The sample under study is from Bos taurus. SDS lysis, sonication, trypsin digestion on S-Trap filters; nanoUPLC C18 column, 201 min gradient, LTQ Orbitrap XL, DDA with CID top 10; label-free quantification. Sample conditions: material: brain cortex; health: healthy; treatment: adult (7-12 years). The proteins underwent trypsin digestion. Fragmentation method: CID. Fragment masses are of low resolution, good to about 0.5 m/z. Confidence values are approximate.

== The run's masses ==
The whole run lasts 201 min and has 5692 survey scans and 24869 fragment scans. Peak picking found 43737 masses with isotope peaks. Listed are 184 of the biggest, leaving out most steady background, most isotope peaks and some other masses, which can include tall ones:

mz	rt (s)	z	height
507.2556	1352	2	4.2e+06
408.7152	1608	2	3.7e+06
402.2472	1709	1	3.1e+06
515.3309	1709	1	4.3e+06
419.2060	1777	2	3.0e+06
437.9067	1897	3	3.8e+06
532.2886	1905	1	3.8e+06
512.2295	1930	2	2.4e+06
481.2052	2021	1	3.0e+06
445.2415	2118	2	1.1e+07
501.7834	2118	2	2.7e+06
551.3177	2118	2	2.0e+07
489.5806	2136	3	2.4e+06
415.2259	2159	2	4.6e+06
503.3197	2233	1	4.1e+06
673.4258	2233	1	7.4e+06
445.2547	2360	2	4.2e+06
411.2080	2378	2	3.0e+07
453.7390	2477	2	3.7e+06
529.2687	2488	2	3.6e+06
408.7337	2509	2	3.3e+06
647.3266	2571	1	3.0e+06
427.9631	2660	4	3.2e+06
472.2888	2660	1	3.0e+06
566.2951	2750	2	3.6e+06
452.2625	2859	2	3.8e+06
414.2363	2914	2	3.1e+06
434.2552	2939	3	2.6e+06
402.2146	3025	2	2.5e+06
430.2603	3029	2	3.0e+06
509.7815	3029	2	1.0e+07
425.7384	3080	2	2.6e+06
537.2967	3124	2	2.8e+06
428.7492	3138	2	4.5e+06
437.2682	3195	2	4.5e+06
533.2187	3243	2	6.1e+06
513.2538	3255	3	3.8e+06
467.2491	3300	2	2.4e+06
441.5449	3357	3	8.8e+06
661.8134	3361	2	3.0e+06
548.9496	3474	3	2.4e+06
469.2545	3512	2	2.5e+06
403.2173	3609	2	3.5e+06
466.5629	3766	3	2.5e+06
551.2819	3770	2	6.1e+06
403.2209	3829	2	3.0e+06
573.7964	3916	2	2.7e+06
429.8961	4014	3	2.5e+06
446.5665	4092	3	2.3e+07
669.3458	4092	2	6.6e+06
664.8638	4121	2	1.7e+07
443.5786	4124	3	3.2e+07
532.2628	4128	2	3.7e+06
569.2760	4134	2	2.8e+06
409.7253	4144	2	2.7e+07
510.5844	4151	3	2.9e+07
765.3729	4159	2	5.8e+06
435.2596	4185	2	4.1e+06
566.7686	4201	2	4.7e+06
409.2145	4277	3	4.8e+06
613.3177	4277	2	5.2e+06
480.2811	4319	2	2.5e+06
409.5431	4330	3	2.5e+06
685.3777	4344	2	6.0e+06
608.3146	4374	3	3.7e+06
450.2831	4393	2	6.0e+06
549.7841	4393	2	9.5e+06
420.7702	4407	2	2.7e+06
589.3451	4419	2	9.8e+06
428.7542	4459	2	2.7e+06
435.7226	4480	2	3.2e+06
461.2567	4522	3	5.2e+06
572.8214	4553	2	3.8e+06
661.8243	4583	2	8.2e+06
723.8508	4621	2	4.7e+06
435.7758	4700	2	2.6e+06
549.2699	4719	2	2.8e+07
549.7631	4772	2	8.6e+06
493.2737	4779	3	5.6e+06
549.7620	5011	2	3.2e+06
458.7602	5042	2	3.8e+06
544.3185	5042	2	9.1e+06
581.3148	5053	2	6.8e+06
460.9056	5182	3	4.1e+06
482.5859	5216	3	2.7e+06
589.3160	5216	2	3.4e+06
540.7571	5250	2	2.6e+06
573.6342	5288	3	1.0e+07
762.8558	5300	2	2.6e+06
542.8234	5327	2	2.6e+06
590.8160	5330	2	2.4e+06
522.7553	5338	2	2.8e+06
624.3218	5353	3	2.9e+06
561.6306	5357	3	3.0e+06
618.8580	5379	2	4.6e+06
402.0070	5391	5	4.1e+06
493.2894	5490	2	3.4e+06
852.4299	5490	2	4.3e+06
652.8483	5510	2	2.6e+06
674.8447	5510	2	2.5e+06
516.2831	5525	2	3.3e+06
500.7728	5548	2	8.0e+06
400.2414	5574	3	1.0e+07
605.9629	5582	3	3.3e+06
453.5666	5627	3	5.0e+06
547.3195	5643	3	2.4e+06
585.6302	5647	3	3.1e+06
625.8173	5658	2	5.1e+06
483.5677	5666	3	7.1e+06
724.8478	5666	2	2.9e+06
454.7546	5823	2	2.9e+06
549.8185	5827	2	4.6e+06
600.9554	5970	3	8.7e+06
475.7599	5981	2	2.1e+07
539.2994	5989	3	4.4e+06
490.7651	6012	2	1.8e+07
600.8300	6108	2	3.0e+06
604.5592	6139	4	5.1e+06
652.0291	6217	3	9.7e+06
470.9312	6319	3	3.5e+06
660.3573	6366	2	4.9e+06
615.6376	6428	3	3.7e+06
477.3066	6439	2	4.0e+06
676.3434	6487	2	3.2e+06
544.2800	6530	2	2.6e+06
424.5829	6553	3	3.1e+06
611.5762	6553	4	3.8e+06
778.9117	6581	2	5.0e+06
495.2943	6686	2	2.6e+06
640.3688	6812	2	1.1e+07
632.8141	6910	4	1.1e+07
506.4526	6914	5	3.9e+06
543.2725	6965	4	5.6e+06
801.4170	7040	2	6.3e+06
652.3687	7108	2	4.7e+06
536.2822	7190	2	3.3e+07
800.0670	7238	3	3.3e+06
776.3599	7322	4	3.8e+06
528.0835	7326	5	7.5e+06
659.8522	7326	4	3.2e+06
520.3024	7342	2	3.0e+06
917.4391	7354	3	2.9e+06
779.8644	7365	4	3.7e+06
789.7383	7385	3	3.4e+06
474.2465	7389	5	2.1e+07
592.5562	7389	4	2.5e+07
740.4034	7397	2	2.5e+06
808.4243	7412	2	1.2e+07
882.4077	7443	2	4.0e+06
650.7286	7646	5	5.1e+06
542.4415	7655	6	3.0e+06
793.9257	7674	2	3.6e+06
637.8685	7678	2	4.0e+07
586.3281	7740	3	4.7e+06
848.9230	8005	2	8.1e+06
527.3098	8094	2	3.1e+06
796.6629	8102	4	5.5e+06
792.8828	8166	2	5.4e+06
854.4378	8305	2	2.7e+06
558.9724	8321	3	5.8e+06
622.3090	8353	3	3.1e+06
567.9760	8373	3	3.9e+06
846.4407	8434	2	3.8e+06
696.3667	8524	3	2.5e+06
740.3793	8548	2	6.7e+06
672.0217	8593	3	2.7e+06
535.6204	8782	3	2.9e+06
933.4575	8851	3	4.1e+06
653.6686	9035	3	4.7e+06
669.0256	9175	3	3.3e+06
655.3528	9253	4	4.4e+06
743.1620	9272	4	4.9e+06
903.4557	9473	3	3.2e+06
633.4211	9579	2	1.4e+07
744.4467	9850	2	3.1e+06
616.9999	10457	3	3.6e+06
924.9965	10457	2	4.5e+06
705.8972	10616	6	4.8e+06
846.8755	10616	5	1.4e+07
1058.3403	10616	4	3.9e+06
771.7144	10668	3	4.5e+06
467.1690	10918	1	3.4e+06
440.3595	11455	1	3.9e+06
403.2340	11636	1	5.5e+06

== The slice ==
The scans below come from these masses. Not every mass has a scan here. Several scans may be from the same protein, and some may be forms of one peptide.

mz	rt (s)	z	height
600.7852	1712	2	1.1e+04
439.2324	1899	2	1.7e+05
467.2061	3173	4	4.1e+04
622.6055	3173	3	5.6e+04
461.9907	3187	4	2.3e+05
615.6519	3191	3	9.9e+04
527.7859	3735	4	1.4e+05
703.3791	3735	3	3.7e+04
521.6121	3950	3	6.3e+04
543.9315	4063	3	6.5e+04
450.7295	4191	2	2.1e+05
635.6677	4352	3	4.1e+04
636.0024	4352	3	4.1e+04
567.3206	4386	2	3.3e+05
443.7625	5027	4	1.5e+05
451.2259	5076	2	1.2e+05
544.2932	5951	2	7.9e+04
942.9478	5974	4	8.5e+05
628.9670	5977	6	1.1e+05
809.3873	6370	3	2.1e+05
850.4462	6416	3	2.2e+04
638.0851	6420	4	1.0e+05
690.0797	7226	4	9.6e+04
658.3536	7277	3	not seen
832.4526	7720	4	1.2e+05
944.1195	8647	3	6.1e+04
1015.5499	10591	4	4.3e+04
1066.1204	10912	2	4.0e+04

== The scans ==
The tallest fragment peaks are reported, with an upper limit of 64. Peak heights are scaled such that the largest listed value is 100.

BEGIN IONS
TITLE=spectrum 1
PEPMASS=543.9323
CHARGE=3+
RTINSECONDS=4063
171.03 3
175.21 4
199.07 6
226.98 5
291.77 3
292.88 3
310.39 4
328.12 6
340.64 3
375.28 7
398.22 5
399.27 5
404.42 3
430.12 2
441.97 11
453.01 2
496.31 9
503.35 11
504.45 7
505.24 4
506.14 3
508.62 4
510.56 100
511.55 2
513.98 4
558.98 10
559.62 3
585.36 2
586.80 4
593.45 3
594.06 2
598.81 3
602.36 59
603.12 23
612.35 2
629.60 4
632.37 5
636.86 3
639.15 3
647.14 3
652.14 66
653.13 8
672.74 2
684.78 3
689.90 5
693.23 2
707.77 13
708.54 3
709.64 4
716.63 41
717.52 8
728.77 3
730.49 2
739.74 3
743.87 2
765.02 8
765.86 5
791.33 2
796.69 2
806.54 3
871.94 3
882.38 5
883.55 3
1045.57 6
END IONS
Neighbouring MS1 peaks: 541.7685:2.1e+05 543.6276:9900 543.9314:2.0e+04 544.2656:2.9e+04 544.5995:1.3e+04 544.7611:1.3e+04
Sequence: TPEVSAYSYEKAER [99%]
From: Microtubule associated protein 1B (MAP1B, A0A3Q1MTY6)
Annotated peaks: y13 3+ 510.56 | y11 2+ 652.14 | y10 2+ 602.36 | y12 2+ 716.63 | y12-H2O 2+ or y12-NH3 2+ 707.77 | y7 2+ 441.97 | y4 503.35 | y9 2+ 558.98 | b5-H2O 496.31 | y13 2+ 765.02 | y3 375.28 | y8 1045.57 | b2 199.07 | b3 328.12 | y7 882.38 | y5 632.37 | y1 175.21 | y7 M+1 883.55 | b6 585.36

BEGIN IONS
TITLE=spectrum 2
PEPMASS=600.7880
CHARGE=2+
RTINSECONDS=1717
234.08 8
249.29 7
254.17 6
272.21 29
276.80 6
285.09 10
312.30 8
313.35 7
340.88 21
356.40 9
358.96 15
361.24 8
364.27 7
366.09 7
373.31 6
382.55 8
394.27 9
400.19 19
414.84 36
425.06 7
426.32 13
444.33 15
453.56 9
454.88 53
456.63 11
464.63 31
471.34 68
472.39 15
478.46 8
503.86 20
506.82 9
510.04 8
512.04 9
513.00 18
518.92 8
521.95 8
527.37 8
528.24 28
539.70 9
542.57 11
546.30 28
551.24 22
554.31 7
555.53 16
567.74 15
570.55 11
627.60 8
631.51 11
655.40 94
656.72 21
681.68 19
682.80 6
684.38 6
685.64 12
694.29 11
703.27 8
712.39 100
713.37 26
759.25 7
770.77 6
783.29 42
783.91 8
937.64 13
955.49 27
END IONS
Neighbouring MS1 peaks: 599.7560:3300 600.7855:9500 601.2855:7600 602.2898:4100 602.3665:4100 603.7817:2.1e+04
Sequence: ASSGDAGPSPQAR [99%]
From: KIAA1217 (KIAA1217, A0A3Q1N716)
Annotated peaks: y7 712.39 | y6 655.40 | y4 471.34 | y8 783.29 | b7 546.30 | b7-H2O 528.24 | y10 or b11 955.49 | y7 M+1 713.37 | b5-H2O 400.19 | y4 M+1 472.39 | b4-H2O 285.09 | y11 2+ 521.95 | y10 2+ 478.46

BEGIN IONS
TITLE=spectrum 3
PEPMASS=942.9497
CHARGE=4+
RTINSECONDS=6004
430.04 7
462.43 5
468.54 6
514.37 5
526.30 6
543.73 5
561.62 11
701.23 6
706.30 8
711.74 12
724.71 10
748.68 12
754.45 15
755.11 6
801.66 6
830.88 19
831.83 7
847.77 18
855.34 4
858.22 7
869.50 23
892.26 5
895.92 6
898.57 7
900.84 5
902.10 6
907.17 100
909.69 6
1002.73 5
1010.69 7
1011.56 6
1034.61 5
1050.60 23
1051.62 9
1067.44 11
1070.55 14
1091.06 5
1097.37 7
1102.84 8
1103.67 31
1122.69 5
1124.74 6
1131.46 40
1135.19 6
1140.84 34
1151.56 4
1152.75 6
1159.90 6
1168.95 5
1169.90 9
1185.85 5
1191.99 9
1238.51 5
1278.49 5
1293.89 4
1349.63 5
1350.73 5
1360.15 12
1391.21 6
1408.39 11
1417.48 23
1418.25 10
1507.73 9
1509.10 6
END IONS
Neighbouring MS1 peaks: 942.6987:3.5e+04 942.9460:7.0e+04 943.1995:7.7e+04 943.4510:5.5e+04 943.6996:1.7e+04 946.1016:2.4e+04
Sequence: HGGYKPTDEHKTDLNPDNLQGGDDLDPNYVLSSR via the M+1 peak [40%]; or HGGYKPTDEHKTDLNPDN(+0.98)LQGGDDLDPNYVLSSR [20%]; or HGGYKPTDEHKTDLN(+0.98)PDNLQGGDDLDPNYVLSSR [20%]; or HGGYKPTDEHKTDLNPDNLQ(+0.98)GGDDLDPNYVLSSR [5%]
From: Creatine kinase B-type (CKB, Q5EA61)
Annotated peaks (first sequence): b25 3+ 907.17 | b20 2+ 1131.46 | b31 3+ 1140.84 | y9 1050.60 | b24 3+ 869.50 | b26 2+ 1417.48 | b23 3+ 830.88 | b15 2+ 847.77 | y14 2+ or b20 3+ 754.45 | y5 561.62 | b19 2+ 1067.44 | b26-H2O 2+ 1408.39 | y6 724.71 | y14 1507.73 | y9 M+1 1051.62 | b32 3+ 1169.90 | y32 3+ 1191.99 | b18 2+ 1010.69 | y8 2+ 468.54 | b21 2+ 1159.90 | b10 1122.69 | y4 462.43

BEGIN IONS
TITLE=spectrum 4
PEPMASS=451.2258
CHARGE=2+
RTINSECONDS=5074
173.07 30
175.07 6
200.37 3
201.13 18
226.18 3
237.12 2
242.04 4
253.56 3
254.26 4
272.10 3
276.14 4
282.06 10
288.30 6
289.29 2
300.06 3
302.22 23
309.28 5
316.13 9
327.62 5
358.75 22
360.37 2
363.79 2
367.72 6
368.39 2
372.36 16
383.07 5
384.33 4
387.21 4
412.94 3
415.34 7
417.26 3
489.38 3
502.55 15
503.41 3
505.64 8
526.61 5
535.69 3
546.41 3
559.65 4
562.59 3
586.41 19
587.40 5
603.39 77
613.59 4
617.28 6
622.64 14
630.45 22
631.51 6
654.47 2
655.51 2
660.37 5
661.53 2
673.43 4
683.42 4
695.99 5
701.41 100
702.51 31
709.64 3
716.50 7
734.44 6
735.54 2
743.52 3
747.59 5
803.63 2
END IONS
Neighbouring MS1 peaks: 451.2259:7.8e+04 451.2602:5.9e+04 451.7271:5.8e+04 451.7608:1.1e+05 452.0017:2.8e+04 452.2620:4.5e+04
Sequence: AEAAEGTPR [50%]
From: Coiled-coil domain containing 97 (CCDC97, A0AAA9TZZ2), if the peptide is right
Annotated peaks: y7 701.41 | y7 M+1 702.51 | a2 173.07 | y6 or b7 630.45 | b2 201.13 | y6 2+ 316.13 | y1 175.07 | y7-H2O 683.42

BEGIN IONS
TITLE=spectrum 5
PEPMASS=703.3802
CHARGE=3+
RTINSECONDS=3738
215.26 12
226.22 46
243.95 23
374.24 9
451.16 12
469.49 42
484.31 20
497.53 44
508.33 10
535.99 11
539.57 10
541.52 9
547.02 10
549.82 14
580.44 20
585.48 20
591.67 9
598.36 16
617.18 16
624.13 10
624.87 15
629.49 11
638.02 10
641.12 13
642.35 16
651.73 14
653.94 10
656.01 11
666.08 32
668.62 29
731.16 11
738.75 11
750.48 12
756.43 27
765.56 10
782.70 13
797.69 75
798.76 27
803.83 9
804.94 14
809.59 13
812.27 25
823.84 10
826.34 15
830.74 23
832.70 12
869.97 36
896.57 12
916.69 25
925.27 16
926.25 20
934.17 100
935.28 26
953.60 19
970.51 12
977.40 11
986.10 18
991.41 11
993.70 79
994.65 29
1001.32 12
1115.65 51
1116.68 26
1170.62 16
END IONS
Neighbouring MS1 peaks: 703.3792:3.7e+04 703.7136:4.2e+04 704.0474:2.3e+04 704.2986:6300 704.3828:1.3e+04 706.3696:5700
Sequence: IKELNNNC(+57.02)EPVVTQPKPK [99%]
From: Heat shock protein 105 kDa (HSPH1, Q0IIM3)
Annotated peaks: y16 2+ 934.17 | y9 993.70 | y7 797.69 | b9 1115.65 | y2-H2O 226.22 | y9 2+ 497.53 | y4 469.49 | y17 3+ 666.08 | y9 M+1 994.65 | y7 M+1 798.76 | b9 M+1 1116.68 | b4 484.31 | b5 598.36 | b7 826.34 | y8 896.57

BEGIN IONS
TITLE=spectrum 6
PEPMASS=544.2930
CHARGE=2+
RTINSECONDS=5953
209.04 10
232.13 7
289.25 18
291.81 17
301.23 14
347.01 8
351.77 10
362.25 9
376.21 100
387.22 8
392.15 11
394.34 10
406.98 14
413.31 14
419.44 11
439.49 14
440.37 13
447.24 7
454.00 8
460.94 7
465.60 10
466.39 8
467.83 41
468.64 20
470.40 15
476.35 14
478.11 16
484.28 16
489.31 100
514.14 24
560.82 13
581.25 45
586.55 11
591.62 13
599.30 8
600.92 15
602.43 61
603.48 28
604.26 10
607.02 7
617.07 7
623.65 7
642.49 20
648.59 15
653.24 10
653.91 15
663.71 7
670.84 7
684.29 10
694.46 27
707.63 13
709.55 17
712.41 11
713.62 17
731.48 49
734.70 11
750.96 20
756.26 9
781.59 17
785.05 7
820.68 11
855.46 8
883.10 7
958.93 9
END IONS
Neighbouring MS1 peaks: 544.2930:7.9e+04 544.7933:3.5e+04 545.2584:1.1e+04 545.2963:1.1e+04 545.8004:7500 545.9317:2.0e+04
Sequence: EGGLELLSGGR [99%]
From: Pleckstrin and Sec7 domain containing 3 (PSD3, A0ABI0NWA2)
Annotated peaks: y5 489.31 | y4 376.21 | y6 602.43 | y7 731.48 | y6 M+1 603.48 | b7-H2O 694.46 | y3 289.25 | b7 712.41 | b6 599.30 | y2 232.13

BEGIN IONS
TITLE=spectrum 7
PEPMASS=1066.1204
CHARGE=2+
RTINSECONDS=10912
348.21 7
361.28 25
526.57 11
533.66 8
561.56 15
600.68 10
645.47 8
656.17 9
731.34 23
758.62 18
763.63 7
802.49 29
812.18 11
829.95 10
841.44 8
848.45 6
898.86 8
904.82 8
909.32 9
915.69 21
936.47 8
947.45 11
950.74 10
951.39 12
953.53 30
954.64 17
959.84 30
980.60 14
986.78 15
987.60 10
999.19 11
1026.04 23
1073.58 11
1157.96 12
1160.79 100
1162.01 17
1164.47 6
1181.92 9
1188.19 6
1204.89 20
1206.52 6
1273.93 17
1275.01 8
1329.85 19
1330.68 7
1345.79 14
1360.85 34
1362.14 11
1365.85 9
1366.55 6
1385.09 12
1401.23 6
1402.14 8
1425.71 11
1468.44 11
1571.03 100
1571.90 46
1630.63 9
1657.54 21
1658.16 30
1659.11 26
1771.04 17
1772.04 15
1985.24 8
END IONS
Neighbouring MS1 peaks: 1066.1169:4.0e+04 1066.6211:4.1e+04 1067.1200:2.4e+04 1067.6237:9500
Sequence: NVFISPLSISSALAMVLLGAK [99%]
From: Serpin B6 (SERPINB6, O02739)
Annotated peaks: y12 1160.79 | y16 1571.03 | y16 M+1 1571.90 | y14 1360.85 | b9-H2O 953.53 | y17 1658.16 | y19 2+ 959.84 | y8 802.49 | y17 M+1 1659.11 | b3 361.28 | y7 731.34 | y9 915.69 | b13 1329.85 | y18 1771.04 | y13 1273.93 | y10 986.78 | y18 M+1 1772.04 | b5 561.56 | y11 1073.58 | y17 2+ 829.95 | y6 600.68 | y10 M+1 987.60 | y19-H2O 2+ 950.74 | b8-NH3 841.44 | y13 M+1 1275.01 | y9-NH3 898.86 | b20 1985.24 | b13 M+1 1330.68

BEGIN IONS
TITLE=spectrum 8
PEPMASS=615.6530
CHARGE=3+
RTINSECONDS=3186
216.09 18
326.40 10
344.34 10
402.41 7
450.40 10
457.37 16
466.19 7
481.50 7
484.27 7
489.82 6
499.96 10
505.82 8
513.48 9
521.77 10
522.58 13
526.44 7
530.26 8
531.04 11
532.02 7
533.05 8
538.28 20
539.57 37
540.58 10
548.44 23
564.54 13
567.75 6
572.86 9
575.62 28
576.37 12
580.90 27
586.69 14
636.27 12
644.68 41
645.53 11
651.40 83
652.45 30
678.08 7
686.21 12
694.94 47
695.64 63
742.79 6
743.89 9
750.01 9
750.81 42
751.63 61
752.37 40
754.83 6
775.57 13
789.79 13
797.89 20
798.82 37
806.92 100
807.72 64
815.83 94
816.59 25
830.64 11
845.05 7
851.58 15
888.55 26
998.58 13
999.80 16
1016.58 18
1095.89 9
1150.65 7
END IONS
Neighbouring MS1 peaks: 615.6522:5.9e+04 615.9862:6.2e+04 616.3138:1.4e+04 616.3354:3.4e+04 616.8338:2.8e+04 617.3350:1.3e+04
Sequence: SQQITHANNTVSNFKR [99%]
From: Heat shock protein 105 kDa (HSPH1, Q0IIM3)
Annotated peaks: y14 2+ 815.83 | y5 651.40 | y13 2+ 751.63 | y12 2+ 694.94 | y11 2+ 644.68 | b10-H2O 2+ 539.57 | y5 M+1 652.45 | b10 2+ 548.44 | b2 216.09 | b4 457.37 | y7 851.58 | y4 564.54 | b3 344.34 | y3 450.40 | y5 2+ or b3-H2O 326.40 | y10 1150.65

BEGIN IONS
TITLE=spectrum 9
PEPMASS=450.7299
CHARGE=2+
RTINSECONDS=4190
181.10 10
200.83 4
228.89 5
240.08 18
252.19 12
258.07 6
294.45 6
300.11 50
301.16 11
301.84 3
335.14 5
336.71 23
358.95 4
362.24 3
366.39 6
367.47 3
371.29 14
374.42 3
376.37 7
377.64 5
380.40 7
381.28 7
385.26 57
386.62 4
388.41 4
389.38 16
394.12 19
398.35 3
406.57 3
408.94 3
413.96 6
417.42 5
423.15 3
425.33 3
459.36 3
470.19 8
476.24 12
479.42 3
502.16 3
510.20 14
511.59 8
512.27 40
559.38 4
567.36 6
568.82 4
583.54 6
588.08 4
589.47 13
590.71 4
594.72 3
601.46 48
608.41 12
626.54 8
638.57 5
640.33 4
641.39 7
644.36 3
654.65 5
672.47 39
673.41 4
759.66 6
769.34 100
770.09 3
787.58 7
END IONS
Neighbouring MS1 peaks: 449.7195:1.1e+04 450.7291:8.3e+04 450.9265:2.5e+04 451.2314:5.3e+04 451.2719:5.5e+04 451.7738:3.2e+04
Sequence: MPAPDEKI [99%]
From: Glycogen phosphorylase, muscle form (PYGM, P79334)
Annotated peaks: y7 or b7 769.34 | y7 2+ or b7 2+ 385.26 | b3 300.11 | y5 601.46 | b5 512.27 | y6 672.47 | y6 2+ 336.71 | y3 389.38 | y3-H2O 371.29 | b6 641.39 | y6 M+1 673.41

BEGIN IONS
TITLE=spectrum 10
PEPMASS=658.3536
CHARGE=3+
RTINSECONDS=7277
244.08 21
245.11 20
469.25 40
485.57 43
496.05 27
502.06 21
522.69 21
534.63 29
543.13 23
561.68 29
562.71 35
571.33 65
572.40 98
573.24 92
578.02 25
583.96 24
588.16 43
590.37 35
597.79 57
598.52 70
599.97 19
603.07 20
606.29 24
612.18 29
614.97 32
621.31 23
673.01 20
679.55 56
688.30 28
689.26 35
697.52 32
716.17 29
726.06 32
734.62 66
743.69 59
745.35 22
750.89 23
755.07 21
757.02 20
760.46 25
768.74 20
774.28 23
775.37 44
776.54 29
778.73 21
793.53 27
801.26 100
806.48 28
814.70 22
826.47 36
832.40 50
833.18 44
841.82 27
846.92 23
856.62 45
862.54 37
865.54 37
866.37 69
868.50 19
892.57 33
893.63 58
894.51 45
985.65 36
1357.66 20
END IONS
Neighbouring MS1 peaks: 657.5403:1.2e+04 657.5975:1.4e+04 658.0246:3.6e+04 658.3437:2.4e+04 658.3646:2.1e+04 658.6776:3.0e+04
Sequence: ELEDFKLQ(+0.98)HGTILGFPK [90%]
From: Glutamate dehydrogenase 1, mitochondrial (GLUD1, P00366)
Annotated peaks: y14 2+ 801.26 | y15 2+ 866.37 | b9 2+ 571.33 | y13 2+ 743.69 | y8 832.40 | y7 775.37 | y9 2+ 485.57 | b15 2+ 865.54 | y11 2+ or a5 606.29 | b6-NH3 745.35 | y2 244.08 | b10 2+ 599.97

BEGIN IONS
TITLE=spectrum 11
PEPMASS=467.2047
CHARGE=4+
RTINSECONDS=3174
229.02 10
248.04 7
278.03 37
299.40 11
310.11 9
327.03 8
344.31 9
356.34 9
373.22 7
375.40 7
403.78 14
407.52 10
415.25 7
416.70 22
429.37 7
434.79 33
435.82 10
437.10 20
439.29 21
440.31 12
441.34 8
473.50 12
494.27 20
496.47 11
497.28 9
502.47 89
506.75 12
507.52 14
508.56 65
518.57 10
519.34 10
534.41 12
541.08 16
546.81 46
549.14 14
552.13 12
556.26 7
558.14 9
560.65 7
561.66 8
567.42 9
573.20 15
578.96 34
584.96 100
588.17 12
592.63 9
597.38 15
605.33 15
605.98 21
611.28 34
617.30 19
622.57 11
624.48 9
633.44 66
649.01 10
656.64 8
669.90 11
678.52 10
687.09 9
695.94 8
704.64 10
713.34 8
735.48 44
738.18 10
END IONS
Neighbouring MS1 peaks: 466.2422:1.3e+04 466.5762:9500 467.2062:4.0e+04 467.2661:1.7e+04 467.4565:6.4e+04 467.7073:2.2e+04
Sequence: NNDEKYNHIDESEMK [99%]
From: Heat shock protein 105 kDa (HSPH1, Q0IIM3)
Annotated peaks: y14 3+ 584.96 | y10 2+ 633.44 | b8 2+ or y12 3+ 508.56 | y13 3+ 546.81 | y2 278.03 | y4 494.27 | b10 2+ 622.57 | y6 738.18 | b2 229.02 | b11 2+ 687.09 | b3-NH3 327.03

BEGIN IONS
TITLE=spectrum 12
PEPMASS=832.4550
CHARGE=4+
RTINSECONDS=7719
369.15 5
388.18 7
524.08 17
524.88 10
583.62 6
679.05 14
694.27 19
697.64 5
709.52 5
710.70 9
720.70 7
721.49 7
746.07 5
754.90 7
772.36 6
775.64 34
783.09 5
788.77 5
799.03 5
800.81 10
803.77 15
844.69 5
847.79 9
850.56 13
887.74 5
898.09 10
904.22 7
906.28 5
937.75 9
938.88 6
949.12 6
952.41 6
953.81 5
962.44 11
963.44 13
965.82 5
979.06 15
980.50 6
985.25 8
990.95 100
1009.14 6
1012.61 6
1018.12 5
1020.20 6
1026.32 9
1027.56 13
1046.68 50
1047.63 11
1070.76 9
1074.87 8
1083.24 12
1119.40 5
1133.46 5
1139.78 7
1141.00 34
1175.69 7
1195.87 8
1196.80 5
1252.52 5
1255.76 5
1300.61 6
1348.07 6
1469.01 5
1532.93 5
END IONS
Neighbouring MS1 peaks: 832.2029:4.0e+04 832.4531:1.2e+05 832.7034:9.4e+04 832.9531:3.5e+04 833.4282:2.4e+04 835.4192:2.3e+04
Sequence: DIKPQLELIEDEEKLKQTEPVEAYVIQK via the M+1 peak [60%]; or DIKPQLELIEDEEKLKQ(+0.98)TEPVEAYVIQK [15%]; or DIKPQ(+0.98)LELIEDEEKLKQTEPVEAYVIQK [5%]
From: Microtubule associated protein 1B (MAP1B, A0A3Q1MTY6), if the peptide is right
Annotated peaks (first sequence): y25 3+ 990.95 | y9 1046.68 | b19 2+ 1141.00 | y9 2+ 524.08 | y7 850.56 | y9 M+1 1047.63 | b8 937.75 | y3 388.18 | y10 1175.69 | b8 M+1 938.88 | y15 2+ 887.74 | y13 1532.93

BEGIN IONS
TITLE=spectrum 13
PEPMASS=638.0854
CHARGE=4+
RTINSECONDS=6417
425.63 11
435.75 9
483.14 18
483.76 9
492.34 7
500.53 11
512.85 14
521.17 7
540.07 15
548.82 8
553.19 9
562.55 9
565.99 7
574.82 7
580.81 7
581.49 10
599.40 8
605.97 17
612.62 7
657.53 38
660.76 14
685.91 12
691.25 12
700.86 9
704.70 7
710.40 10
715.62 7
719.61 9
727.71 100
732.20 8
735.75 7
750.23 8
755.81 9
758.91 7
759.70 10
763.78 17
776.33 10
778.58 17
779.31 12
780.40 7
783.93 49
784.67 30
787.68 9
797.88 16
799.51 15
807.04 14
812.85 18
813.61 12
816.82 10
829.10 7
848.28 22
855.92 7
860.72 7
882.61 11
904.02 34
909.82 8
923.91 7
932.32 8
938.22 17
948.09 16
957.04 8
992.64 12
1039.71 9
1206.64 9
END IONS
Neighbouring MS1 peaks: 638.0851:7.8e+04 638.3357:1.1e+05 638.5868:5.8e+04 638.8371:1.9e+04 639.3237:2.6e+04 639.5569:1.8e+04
Sequence: KLGGDVSPTQIDVSQFGSLKEDTK [90%]
From: Microtubule associated protein 1B (MAP1B, A0A3Q1MTY6)
Annotated peaks: y13 2+ 727.71 | y14 2+ 783.93 | b7 657.53 | y15 2+ 848.28 | b15 2+ 763.78 | y9 2+ 512.85 | b11 2+ 548.82 | y20 3+ 732.20

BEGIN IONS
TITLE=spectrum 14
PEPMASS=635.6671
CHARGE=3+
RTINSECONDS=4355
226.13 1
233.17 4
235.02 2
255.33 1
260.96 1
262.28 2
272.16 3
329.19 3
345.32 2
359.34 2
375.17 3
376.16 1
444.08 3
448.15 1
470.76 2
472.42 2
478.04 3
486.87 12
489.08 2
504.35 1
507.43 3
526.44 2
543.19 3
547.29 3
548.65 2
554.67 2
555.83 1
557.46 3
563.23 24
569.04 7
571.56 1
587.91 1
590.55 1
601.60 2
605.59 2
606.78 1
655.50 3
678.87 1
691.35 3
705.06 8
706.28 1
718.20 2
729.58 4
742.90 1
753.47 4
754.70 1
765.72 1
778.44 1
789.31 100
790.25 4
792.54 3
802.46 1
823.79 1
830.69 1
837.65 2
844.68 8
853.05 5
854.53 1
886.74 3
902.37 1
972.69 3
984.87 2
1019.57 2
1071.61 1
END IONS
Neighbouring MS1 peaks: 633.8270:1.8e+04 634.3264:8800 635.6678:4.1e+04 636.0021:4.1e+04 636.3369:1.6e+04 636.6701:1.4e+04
Sequence: SLQPAPGRPDPELTSSPR [90%]
From: BR serine/threonine kinase 1 (BRSK1, F1MXK4)
Annotated peaks: y7 789.31 | y16-H2O 3+ 563.23 | y13 2+ 705.06 | y16 2+ 853.05 | y7 M+1 790.25 | y2 272.16 | y5 547.29 | b3 329.19 | y3 359.34

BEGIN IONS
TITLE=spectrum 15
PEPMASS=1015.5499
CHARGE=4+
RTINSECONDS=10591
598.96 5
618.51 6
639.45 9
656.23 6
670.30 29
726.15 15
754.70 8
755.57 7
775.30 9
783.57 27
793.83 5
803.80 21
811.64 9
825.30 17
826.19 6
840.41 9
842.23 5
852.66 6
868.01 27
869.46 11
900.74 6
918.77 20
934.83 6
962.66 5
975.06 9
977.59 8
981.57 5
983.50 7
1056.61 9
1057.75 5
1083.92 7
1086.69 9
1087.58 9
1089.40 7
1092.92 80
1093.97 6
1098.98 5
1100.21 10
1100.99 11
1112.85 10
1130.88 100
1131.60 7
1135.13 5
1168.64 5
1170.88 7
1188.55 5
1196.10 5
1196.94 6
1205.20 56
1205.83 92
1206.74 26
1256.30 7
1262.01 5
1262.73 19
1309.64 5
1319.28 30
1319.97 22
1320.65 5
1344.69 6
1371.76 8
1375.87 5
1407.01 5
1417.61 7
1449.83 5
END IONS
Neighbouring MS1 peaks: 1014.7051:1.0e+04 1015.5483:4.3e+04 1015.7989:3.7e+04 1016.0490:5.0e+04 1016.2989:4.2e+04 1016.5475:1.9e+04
Sequence: DKAELILPNGQEIDIPISYLTSVSSLIVWHPANPAEK via the M+1 peak [55%]; or DKAELILPN(+0.98)GQEIDIPISYLTSVSSLIVWHPANPAEK [30%]
From: Microtubule associated protein 1B (MAP1B, A0A3Q1MTY6)
Annotated peaks (first sequence): y30 3+ 1092.92 | y22 2+ 1205.20 | y24 2+ 1319.28 | b6 670.30 | y16 2+ 868.01 | b7 783.57 | y22 3+ 803.80 | y17 2+ 918.77 | b15 2+ 825.30 | y7 726.15 | y20 2+ 1100.21 | y19 2+ 1056.61 | y18 2+ 975.06 | b9-NH3 977.59 | y10-NH3 1131.60 | y25 2+ 1375.87

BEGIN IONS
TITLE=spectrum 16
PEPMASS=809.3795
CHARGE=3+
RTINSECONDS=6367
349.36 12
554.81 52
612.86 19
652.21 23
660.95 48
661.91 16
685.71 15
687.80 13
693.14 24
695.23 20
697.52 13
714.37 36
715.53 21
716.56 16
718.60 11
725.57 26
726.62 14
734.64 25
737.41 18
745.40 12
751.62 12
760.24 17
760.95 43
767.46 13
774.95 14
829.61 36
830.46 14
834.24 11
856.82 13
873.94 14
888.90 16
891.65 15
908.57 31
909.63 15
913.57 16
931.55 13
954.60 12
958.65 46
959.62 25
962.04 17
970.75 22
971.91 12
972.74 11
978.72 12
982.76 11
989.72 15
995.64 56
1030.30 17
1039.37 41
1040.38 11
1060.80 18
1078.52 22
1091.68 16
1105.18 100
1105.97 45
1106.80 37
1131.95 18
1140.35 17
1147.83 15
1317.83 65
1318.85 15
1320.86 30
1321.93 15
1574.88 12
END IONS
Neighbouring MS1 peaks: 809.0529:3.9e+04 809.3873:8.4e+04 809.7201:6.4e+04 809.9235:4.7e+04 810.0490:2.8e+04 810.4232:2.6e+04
Sequence: LR(+0.98)FPAEDEFPDLSGHNNHMAK [15%]; or LRFPAEDEFPDLSGHNNHMAK via the M+1 peak [10%]; or LRFPAEDEFPDLSGHNN(+0.98)HMAK [5%]; or LRFPAEDEFPDLSGHN(+0.98)NHMAK [5%]
From: Creatine kinase B-type (CKB, Q5EA61), if the peptide is right
Annotated peaks (first sequence): b19 2+ 1105.18 | y9 995.64 | y10 2+ 554.81 | y12 2+ 660.95 | b20 3+ 760.95 | b18 2+ 1039.37 | y6 714.37 | y8 908.57 | y12 1320.86 | y13-H2O 2+ 725.57 | y13 2+ 734.64 | y19 2+ 1078.52 | b19 3+ 737.41 | b13 2+ 760.24 | y10-NH3 1091.68 | y8 M+1 909.63 | y12 M+1 1321.93 | b6-H2O or y6-NH3 697.52 | a8 931.55 | y15 2+ or b15 2+ 856.82 | y3 349.36

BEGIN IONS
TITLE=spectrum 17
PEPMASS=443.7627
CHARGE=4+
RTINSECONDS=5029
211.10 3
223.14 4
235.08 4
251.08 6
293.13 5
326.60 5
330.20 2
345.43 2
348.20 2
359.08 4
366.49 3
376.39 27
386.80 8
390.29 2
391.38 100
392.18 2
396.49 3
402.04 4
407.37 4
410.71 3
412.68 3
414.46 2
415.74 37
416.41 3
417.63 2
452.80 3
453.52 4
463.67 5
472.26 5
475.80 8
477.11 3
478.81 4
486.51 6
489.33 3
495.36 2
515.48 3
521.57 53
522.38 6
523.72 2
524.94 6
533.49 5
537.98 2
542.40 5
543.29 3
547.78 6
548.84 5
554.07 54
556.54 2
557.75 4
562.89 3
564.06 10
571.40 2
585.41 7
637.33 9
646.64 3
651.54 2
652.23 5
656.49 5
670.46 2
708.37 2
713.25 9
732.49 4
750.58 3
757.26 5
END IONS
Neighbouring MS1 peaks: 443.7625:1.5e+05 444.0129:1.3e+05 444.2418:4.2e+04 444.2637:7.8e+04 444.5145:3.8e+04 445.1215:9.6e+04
Sequence: LPHLGKHEKFPEVLK [99%]
From: Creatine kinase B-type (CKB, Q5EA61)
Annotated peaks: y14 3+ 554.07 | y9 3+ 376.39 | y9 2+ 564.06 | y12 2+ 713.25 | y12 3+ 475.80 | y6 732.49 | b2 211.10 | b3 348.20

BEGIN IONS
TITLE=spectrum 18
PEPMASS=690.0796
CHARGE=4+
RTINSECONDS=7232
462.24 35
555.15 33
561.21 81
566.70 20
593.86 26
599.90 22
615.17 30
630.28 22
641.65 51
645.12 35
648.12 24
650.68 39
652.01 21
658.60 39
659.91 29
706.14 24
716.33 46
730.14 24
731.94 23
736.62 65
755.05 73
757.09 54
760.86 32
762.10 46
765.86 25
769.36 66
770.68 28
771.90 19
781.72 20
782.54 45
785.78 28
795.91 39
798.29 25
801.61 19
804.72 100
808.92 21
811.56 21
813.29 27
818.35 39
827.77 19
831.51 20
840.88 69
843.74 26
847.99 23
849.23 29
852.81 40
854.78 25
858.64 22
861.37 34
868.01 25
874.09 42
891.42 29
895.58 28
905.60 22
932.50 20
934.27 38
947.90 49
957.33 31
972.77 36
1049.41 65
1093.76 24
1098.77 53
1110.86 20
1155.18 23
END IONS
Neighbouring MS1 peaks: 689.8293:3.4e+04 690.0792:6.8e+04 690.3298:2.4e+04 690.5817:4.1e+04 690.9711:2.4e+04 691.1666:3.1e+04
Sequence: no confident match

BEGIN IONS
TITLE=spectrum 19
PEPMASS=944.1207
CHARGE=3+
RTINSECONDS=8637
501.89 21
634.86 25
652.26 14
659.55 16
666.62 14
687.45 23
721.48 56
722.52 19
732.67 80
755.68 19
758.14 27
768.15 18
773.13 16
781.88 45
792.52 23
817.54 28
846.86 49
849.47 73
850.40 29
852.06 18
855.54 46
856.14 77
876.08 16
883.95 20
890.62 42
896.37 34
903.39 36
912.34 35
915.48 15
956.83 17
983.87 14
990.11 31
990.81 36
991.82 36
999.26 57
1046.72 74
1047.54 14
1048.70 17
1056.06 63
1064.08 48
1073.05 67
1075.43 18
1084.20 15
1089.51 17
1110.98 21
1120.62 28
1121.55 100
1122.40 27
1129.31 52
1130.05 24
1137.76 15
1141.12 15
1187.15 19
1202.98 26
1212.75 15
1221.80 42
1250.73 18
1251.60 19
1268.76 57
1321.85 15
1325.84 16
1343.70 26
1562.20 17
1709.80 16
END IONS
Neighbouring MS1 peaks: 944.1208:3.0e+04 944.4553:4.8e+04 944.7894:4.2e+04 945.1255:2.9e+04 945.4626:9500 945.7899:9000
Sequence: unassigned

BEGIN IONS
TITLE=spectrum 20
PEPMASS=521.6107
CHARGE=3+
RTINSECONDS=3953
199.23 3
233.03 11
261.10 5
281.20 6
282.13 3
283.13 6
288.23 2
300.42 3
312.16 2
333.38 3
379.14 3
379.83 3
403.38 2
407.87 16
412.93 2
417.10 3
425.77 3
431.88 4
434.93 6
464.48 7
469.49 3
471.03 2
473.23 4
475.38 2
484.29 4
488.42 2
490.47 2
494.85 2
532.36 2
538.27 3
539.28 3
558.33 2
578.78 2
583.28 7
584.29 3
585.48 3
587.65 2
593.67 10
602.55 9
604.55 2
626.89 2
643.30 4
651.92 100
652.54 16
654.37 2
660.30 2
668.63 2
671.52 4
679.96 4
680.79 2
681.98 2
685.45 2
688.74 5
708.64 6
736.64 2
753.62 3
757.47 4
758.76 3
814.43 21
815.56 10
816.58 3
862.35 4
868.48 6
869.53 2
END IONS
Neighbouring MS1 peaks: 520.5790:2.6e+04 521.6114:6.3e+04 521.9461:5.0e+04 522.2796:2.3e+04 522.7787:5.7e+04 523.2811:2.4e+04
Sequence: FIVQNVSAQKDGEK [98%]
From: Heat shock protein 105 kDa (HSPH1, Q0IIM3)
Annotated peaks: y12 2+ 651.92 | a2 233.03 | y11-H2O 2+ or y11-NH3 2+ 593.67 | y11 2+ 602.55 | b2 261.10 | y8 862.35 | y10 2+ 538.27

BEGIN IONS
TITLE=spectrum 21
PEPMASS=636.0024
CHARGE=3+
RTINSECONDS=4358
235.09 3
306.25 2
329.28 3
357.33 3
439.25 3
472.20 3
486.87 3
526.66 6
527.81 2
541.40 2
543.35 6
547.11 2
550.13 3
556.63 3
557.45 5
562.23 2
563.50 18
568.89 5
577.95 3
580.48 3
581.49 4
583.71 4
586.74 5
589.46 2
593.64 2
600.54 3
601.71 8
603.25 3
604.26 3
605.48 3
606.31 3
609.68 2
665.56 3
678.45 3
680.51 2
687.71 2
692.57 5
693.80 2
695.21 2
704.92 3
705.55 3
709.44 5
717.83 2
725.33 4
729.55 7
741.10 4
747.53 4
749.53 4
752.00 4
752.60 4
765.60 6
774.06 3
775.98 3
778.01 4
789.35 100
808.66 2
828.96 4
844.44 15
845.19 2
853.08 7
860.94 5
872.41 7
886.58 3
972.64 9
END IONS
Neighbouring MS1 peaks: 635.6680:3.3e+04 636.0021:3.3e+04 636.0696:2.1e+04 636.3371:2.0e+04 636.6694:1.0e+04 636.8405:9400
Sequence: unassigned

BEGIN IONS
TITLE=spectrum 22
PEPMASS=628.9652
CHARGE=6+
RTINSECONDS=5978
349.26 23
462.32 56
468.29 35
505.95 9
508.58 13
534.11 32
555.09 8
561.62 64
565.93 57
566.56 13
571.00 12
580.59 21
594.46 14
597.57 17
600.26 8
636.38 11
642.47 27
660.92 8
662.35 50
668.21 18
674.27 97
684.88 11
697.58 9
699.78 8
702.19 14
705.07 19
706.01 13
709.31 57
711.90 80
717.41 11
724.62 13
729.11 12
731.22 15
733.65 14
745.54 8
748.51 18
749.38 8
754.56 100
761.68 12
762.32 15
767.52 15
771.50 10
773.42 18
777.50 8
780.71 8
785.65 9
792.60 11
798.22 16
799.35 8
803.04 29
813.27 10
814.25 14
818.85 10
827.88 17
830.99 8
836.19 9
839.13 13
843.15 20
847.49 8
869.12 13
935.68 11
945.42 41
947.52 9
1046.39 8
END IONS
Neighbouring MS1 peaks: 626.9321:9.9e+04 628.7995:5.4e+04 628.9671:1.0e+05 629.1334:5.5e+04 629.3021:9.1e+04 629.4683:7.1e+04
Sequence: HGGYKPTDEHKTDLNPDNLQGGDDLDPNYVLSSR via the M+1 peak [30%]; or HGGYKPTDEHKTDLNPDNLQ(+0.98)GGDDLDPNYVLSSR [20%]; or HGGYKPTDEHKTDLNPDN(+0.98)LQGGDDLDPNYVLSSR [20%]; or HGGYKPTDEHKTDLN(+0.98)PDNLQGGDDLDPNYVLSSR [10%]
From: Creatine kinase B-type (CKB, Q5EA61), if the peptide is right
Annotated peaks (first sequence): b20 3+ or y14 2+ 754.56 | b18 3+ 674.27 | b19 3+ 711.90 | y5 or b10 2+ 561.62 | y4 462.32 | b26 3+ 945.42 | y8 2+ 468.29 | y3 349.26 | y6 724.62 | y8 935.68 | y12 2+ 697.58 | b15 2+ 847.49

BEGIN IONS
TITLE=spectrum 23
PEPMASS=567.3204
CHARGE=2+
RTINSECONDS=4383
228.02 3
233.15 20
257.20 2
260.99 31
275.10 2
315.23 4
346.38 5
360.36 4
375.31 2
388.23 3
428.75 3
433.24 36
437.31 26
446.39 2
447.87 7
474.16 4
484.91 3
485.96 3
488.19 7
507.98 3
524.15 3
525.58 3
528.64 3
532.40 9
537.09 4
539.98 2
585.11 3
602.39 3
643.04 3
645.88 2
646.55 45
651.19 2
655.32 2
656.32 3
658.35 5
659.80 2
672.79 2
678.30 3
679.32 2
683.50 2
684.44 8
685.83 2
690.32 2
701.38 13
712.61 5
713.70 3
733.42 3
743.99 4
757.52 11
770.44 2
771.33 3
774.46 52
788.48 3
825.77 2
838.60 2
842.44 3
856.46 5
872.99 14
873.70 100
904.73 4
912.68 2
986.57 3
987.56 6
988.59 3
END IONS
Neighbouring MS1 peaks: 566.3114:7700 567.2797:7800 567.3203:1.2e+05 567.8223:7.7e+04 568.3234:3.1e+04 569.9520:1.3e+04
Relative to scan 20, the neutral mass is about 429.18 Da lighter. Shared peaks include that scan's b2. Shifted by that mass, divided by the ion's charge: scan 20's y8 to 433.24 (y4 here), y12 2+ to 437.31 (y8 2+ here).
Sequence: FIVQNVSAQK [99%]
From: Heat shock protein 105 kDa (HSPH1, Q0IIM3)
Annotated peaks: y8 873.70 | y7 774.46 | y6 646.55 | y4 433.24 | b2 260.99 | y8 2+ 437.31 | a2 233.15 | b6 701.38 | y7-NH3 757.52 | y5 532.40 | b6-NH3 684.44 | b4 488.19 | b9 987.56 | y3 346.38 | y8-NH3 856.46 | b3 360.36 | y9 986.57 | b5 602.39 | b8-NH3 842.44 | b9 M+1 988.59 | b7 788.48 | b7-H2O 770.44 | y2-H2O 257.20 | y2 275.10 | b6-H2O 683.50

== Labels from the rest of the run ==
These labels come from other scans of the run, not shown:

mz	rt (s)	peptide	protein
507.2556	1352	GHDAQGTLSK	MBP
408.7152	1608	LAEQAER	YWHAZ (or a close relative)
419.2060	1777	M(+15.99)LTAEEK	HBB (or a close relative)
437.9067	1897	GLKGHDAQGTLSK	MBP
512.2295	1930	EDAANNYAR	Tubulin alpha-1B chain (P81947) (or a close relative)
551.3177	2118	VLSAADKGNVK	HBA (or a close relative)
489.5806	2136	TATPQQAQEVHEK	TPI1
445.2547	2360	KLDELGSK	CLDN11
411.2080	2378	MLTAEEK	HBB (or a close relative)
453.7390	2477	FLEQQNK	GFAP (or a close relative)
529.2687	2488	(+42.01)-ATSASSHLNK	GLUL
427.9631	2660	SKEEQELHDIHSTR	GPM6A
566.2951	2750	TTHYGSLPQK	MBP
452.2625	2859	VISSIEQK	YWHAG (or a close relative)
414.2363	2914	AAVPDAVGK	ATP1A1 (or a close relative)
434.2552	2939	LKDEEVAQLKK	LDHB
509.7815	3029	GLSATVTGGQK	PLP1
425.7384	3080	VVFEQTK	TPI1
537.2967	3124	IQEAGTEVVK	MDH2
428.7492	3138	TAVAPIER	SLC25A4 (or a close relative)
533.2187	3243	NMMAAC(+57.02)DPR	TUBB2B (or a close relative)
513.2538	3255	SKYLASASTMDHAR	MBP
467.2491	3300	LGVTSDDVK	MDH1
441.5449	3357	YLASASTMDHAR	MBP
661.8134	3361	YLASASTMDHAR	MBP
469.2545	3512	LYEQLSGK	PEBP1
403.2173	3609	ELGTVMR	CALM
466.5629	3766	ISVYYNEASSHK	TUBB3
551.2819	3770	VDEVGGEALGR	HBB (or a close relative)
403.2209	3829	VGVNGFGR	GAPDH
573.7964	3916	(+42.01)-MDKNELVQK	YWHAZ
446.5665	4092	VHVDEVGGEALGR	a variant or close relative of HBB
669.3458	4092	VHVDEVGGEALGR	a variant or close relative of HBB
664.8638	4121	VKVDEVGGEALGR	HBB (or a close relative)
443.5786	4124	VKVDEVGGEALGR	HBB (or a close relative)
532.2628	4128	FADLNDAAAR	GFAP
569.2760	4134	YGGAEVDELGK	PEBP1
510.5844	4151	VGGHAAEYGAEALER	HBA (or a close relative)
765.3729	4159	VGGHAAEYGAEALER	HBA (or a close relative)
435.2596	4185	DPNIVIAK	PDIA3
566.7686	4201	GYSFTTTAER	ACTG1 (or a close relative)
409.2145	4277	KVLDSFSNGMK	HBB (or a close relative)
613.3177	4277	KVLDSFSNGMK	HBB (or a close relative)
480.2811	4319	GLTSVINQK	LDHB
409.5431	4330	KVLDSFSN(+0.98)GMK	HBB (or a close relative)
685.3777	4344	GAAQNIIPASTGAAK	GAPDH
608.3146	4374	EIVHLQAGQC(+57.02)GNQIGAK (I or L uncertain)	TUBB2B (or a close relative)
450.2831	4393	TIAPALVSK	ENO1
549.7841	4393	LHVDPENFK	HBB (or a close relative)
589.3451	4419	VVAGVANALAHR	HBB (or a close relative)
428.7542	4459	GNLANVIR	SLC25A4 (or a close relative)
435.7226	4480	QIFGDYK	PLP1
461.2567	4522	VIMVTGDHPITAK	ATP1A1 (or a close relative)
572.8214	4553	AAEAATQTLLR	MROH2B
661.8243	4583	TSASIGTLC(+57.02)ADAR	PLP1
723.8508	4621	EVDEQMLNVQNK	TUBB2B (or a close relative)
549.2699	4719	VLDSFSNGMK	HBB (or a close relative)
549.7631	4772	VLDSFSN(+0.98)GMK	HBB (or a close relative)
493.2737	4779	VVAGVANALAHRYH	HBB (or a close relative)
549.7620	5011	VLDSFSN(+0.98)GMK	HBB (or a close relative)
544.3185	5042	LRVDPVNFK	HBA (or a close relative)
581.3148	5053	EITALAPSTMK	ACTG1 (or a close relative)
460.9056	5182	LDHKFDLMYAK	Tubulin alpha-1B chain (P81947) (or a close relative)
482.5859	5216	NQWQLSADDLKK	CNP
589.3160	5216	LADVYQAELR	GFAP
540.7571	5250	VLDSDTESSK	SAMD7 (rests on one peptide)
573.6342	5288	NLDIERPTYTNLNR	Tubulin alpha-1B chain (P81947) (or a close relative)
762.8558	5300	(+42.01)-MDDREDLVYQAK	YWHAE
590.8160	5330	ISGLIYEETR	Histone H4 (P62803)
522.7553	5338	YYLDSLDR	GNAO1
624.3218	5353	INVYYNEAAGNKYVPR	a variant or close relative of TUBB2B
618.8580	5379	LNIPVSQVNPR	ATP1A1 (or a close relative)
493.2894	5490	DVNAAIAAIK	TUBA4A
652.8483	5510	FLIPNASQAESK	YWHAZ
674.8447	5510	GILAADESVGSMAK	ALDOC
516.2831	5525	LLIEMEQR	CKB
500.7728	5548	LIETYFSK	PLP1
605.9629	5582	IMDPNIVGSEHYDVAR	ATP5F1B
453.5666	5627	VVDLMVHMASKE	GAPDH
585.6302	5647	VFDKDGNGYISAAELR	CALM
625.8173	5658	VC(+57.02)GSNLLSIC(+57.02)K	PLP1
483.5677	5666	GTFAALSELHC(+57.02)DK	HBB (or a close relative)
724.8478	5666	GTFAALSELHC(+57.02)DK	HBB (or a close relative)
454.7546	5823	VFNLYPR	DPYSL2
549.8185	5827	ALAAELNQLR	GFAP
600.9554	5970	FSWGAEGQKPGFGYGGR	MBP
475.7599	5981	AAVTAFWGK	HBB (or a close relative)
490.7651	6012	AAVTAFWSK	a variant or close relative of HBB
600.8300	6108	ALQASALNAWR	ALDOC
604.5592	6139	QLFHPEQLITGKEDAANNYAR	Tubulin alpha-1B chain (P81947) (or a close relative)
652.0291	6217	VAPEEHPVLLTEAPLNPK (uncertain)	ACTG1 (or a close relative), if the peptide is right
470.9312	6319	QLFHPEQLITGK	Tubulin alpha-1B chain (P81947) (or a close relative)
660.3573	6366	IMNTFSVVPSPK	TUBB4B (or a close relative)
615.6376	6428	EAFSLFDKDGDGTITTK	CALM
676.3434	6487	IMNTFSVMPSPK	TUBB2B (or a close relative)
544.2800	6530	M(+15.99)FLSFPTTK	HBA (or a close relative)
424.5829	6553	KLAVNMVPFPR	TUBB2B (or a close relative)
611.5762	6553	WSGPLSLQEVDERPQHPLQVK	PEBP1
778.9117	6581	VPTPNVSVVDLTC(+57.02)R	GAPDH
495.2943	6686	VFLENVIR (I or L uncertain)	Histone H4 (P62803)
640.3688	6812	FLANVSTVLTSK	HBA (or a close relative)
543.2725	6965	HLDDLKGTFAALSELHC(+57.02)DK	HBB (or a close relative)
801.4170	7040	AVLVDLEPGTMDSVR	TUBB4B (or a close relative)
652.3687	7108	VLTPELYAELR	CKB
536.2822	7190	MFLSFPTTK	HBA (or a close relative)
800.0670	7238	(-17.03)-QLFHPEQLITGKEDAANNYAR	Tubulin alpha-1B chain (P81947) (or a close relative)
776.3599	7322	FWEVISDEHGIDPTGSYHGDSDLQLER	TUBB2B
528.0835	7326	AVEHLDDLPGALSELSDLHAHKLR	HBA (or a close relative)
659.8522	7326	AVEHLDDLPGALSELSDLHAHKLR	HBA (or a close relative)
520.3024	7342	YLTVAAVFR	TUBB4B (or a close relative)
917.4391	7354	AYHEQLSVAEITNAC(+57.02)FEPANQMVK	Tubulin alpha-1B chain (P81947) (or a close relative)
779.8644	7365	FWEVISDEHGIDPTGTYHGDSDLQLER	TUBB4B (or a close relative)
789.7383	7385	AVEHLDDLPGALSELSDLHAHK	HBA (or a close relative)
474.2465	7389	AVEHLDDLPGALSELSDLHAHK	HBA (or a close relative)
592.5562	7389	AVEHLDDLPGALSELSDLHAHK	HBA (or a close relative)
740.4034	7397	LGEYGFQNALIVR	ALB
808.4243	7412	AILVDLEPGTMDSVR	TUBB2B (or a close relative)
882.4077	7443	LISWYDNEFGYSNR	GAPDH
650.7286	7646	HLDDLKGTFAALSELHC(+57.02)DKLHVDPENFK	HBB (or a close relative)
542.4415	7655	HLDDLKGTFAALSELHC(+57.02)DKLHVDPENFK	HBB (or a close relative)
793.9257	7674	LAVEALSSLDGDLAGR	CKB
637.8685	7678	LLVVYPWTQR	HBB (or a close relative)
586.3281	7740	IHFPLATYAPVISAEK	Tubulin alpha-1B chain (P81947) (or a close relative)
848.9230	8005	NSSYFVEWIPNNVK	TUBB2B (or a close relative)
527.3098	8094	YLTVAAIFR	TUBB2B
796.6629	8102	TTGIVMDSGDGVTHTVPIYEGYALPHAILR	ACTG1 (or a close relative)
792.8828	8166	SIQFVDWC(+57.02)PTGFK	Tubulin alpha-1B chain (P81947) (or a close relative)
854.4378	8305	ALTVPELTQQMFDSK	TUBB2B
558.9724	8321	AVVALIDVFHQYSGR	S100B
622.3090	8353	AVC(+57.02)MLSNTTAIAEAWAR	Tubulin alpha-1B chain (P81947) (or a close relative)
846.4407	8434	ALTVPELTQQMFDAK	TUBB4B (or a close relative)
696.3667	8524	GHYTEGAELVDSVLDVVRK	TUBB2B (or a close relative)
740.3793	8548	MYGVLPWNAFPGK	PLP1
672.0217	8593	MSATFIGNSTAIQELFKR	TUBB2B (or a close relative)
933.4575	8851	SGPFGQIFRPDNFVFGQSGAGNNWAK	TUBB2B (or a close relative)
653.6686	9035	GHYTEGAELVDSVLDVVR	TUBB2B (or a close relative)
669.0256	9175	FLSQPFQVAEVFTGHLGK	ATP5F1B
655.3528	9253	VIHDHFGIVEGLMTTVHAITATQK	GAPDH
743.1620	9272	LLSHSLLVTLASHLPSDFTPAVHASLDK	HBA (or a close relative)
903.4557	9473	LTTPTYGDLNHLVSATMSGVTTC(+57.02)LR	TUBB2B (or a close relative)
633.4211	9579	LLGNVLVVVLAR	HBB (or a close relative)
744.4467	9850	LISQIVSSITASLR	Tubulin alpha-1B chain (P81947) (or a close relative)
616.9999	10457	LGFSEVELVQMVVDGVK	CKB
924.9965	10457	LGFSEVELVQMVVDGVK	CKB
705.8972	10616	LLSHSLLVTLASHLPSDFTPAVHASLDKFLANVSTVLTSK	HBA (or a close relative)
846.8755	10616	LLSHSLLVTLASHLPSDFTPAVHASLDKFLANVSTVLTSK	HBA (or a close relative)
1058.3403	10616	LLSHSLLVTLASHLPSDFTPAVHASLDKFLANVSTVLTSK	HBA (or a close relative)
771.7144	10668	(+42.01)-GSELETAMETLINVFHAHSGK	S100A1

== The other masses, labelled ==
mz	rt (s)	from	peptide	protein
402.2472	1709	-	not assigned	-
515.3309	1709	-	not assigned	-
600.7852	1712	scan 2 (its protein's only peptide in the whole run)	ASSGDAGPSPQAR	KIAA1217 (A0A3Q1N716) (rests on one peptide)
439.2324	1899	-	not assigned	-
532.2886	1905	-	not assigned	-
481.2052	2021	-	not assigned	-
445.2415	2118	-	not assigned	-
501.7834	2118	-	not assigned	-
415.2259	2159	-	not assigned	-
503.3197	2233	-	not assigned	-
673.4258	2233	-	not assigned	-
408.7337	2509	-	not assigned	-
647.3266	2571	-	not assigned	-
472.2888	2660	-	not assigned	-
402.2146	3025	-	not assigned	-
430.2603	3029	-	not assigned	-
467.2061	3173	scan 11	NNDEKYNHIDESEMK	HSPH1
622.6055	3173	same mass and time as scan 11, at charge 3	NNDEKYNHIDESEMK	HSPH1
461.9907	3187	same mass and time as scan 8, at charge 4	SQQITHANNTVSNFKR	HSPH1
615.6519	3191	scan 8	SQQITHANNTVSNFKR	HSPH1
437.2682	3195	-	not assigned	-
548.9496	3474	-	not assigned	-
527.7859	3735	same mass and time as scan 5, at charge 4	IKELNNNC(+57.02)EPVVTQPKPK	HSPH1
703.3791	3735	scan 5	IKELNNNC(+57.02)EPVVTQPKPK	HSPH1
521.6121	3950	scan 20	FIVQNVSAQKDGEK	HSPH1
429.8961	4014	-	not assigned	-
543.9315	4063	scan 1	TPEVSAYSYEKAER	MAP1B
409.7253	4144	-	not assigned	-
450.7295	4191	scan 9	MPAPDEKI	PYGM
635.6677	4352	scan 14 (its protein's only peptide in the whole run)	SLQPAPGRPDPELTSSPR	BRSK1 (rests on one peptide)
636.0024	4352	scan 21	not assigned	-
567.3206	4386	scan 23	FIVQNVSAQK	HSPH1
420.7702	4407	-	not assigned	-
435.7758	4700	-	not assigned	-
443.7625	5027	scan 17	LPHLGKHEKFPEVLK	CKB
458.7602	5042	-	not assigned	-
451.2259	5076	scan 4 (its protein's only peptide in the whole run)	AEAAEGTPR (uncertain)	CCDC97, if the peptide is right (rests on one peptide)
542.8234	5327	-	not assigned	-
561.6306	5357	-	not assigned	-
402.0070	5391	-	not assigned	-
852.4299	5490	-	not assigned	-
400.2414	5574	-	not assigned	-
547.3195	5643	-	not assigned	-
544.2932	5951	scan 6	EGGLELLSGGR	PSD3
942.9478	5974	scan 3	HGGYKPTDEHKTDLNPDNLQGGDDLDPNYVLSSR via the M+1 peak (modification uncertain)	CKB
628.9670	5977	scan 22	HGGYKPTDEHKTDLNPDNLQGGDDLDPNYVLSSR via the M+1 peak (only a guess)	CKB, if the peptide is right
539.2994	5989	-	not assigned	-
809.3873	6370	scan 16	LR(+0.98)FPAEDEFPDLSGHNNHMAK (only a guess)	CKB, if the peptide is right
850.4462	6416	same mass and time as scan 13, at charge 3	KLGGDVSPTQIDVSQFGSLKEDTK	MAP1B
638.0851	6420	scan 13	KLGGDVSPTQIDVSQFGSLKEDTK	MAP1B
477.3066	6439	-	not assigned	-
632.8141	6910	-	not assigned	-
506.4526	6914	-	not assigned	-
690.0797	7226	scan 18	not assigned	-
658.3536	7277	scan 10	ELEDFKLQ(+0.98)HGTILGFPK	GLUD1
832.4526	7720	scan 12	DIKPQLELIEDEEKLKQTEPVEAYVIQK via the M+1 peak (uncertain)	MAP1B, if the peptide is right
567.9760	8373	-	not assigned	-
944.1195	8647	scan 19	not assigned	-
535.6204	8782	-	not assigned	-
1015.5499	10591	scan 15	DKAELILPNGQEIDIPISYLTSVSSLIVWHPANPAEK via the M+1 peak (modification uncertain)	MAP1B
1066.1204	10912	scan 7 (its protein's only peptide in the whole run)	NVFISPLSISSALAMVLLGAK	SERPINB6 (rests on one peptide)
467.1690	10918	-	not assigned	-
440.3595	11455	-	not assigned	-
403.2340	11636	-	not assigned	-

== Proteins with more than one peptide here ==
- Scans 1, 13 and 15: 3 peptides of Microtubule associated protein 1B (MAP1B, A0A3Q1MTY6). These scans cover residues 447-483, 1490-1513 and 1961-1974 of its 2463 residues. Scan 12 may belong here too.
- Scans 3 and 17: 2 peptides of Creatine kinase B-type (CKB, Q5EA61). These scans cover residues 97-130 and 299-313 of its 381 residues. Scans 16 and 22 may belong here too.
- Scans 5, 8, 11, 20 and 23: 5 peptides of Heat shock protein 105 kDa (HSPH1, Q0IIM3). These scans cover residues 54-69, 462-475, 736-750 and 790-807 of its 859 residues.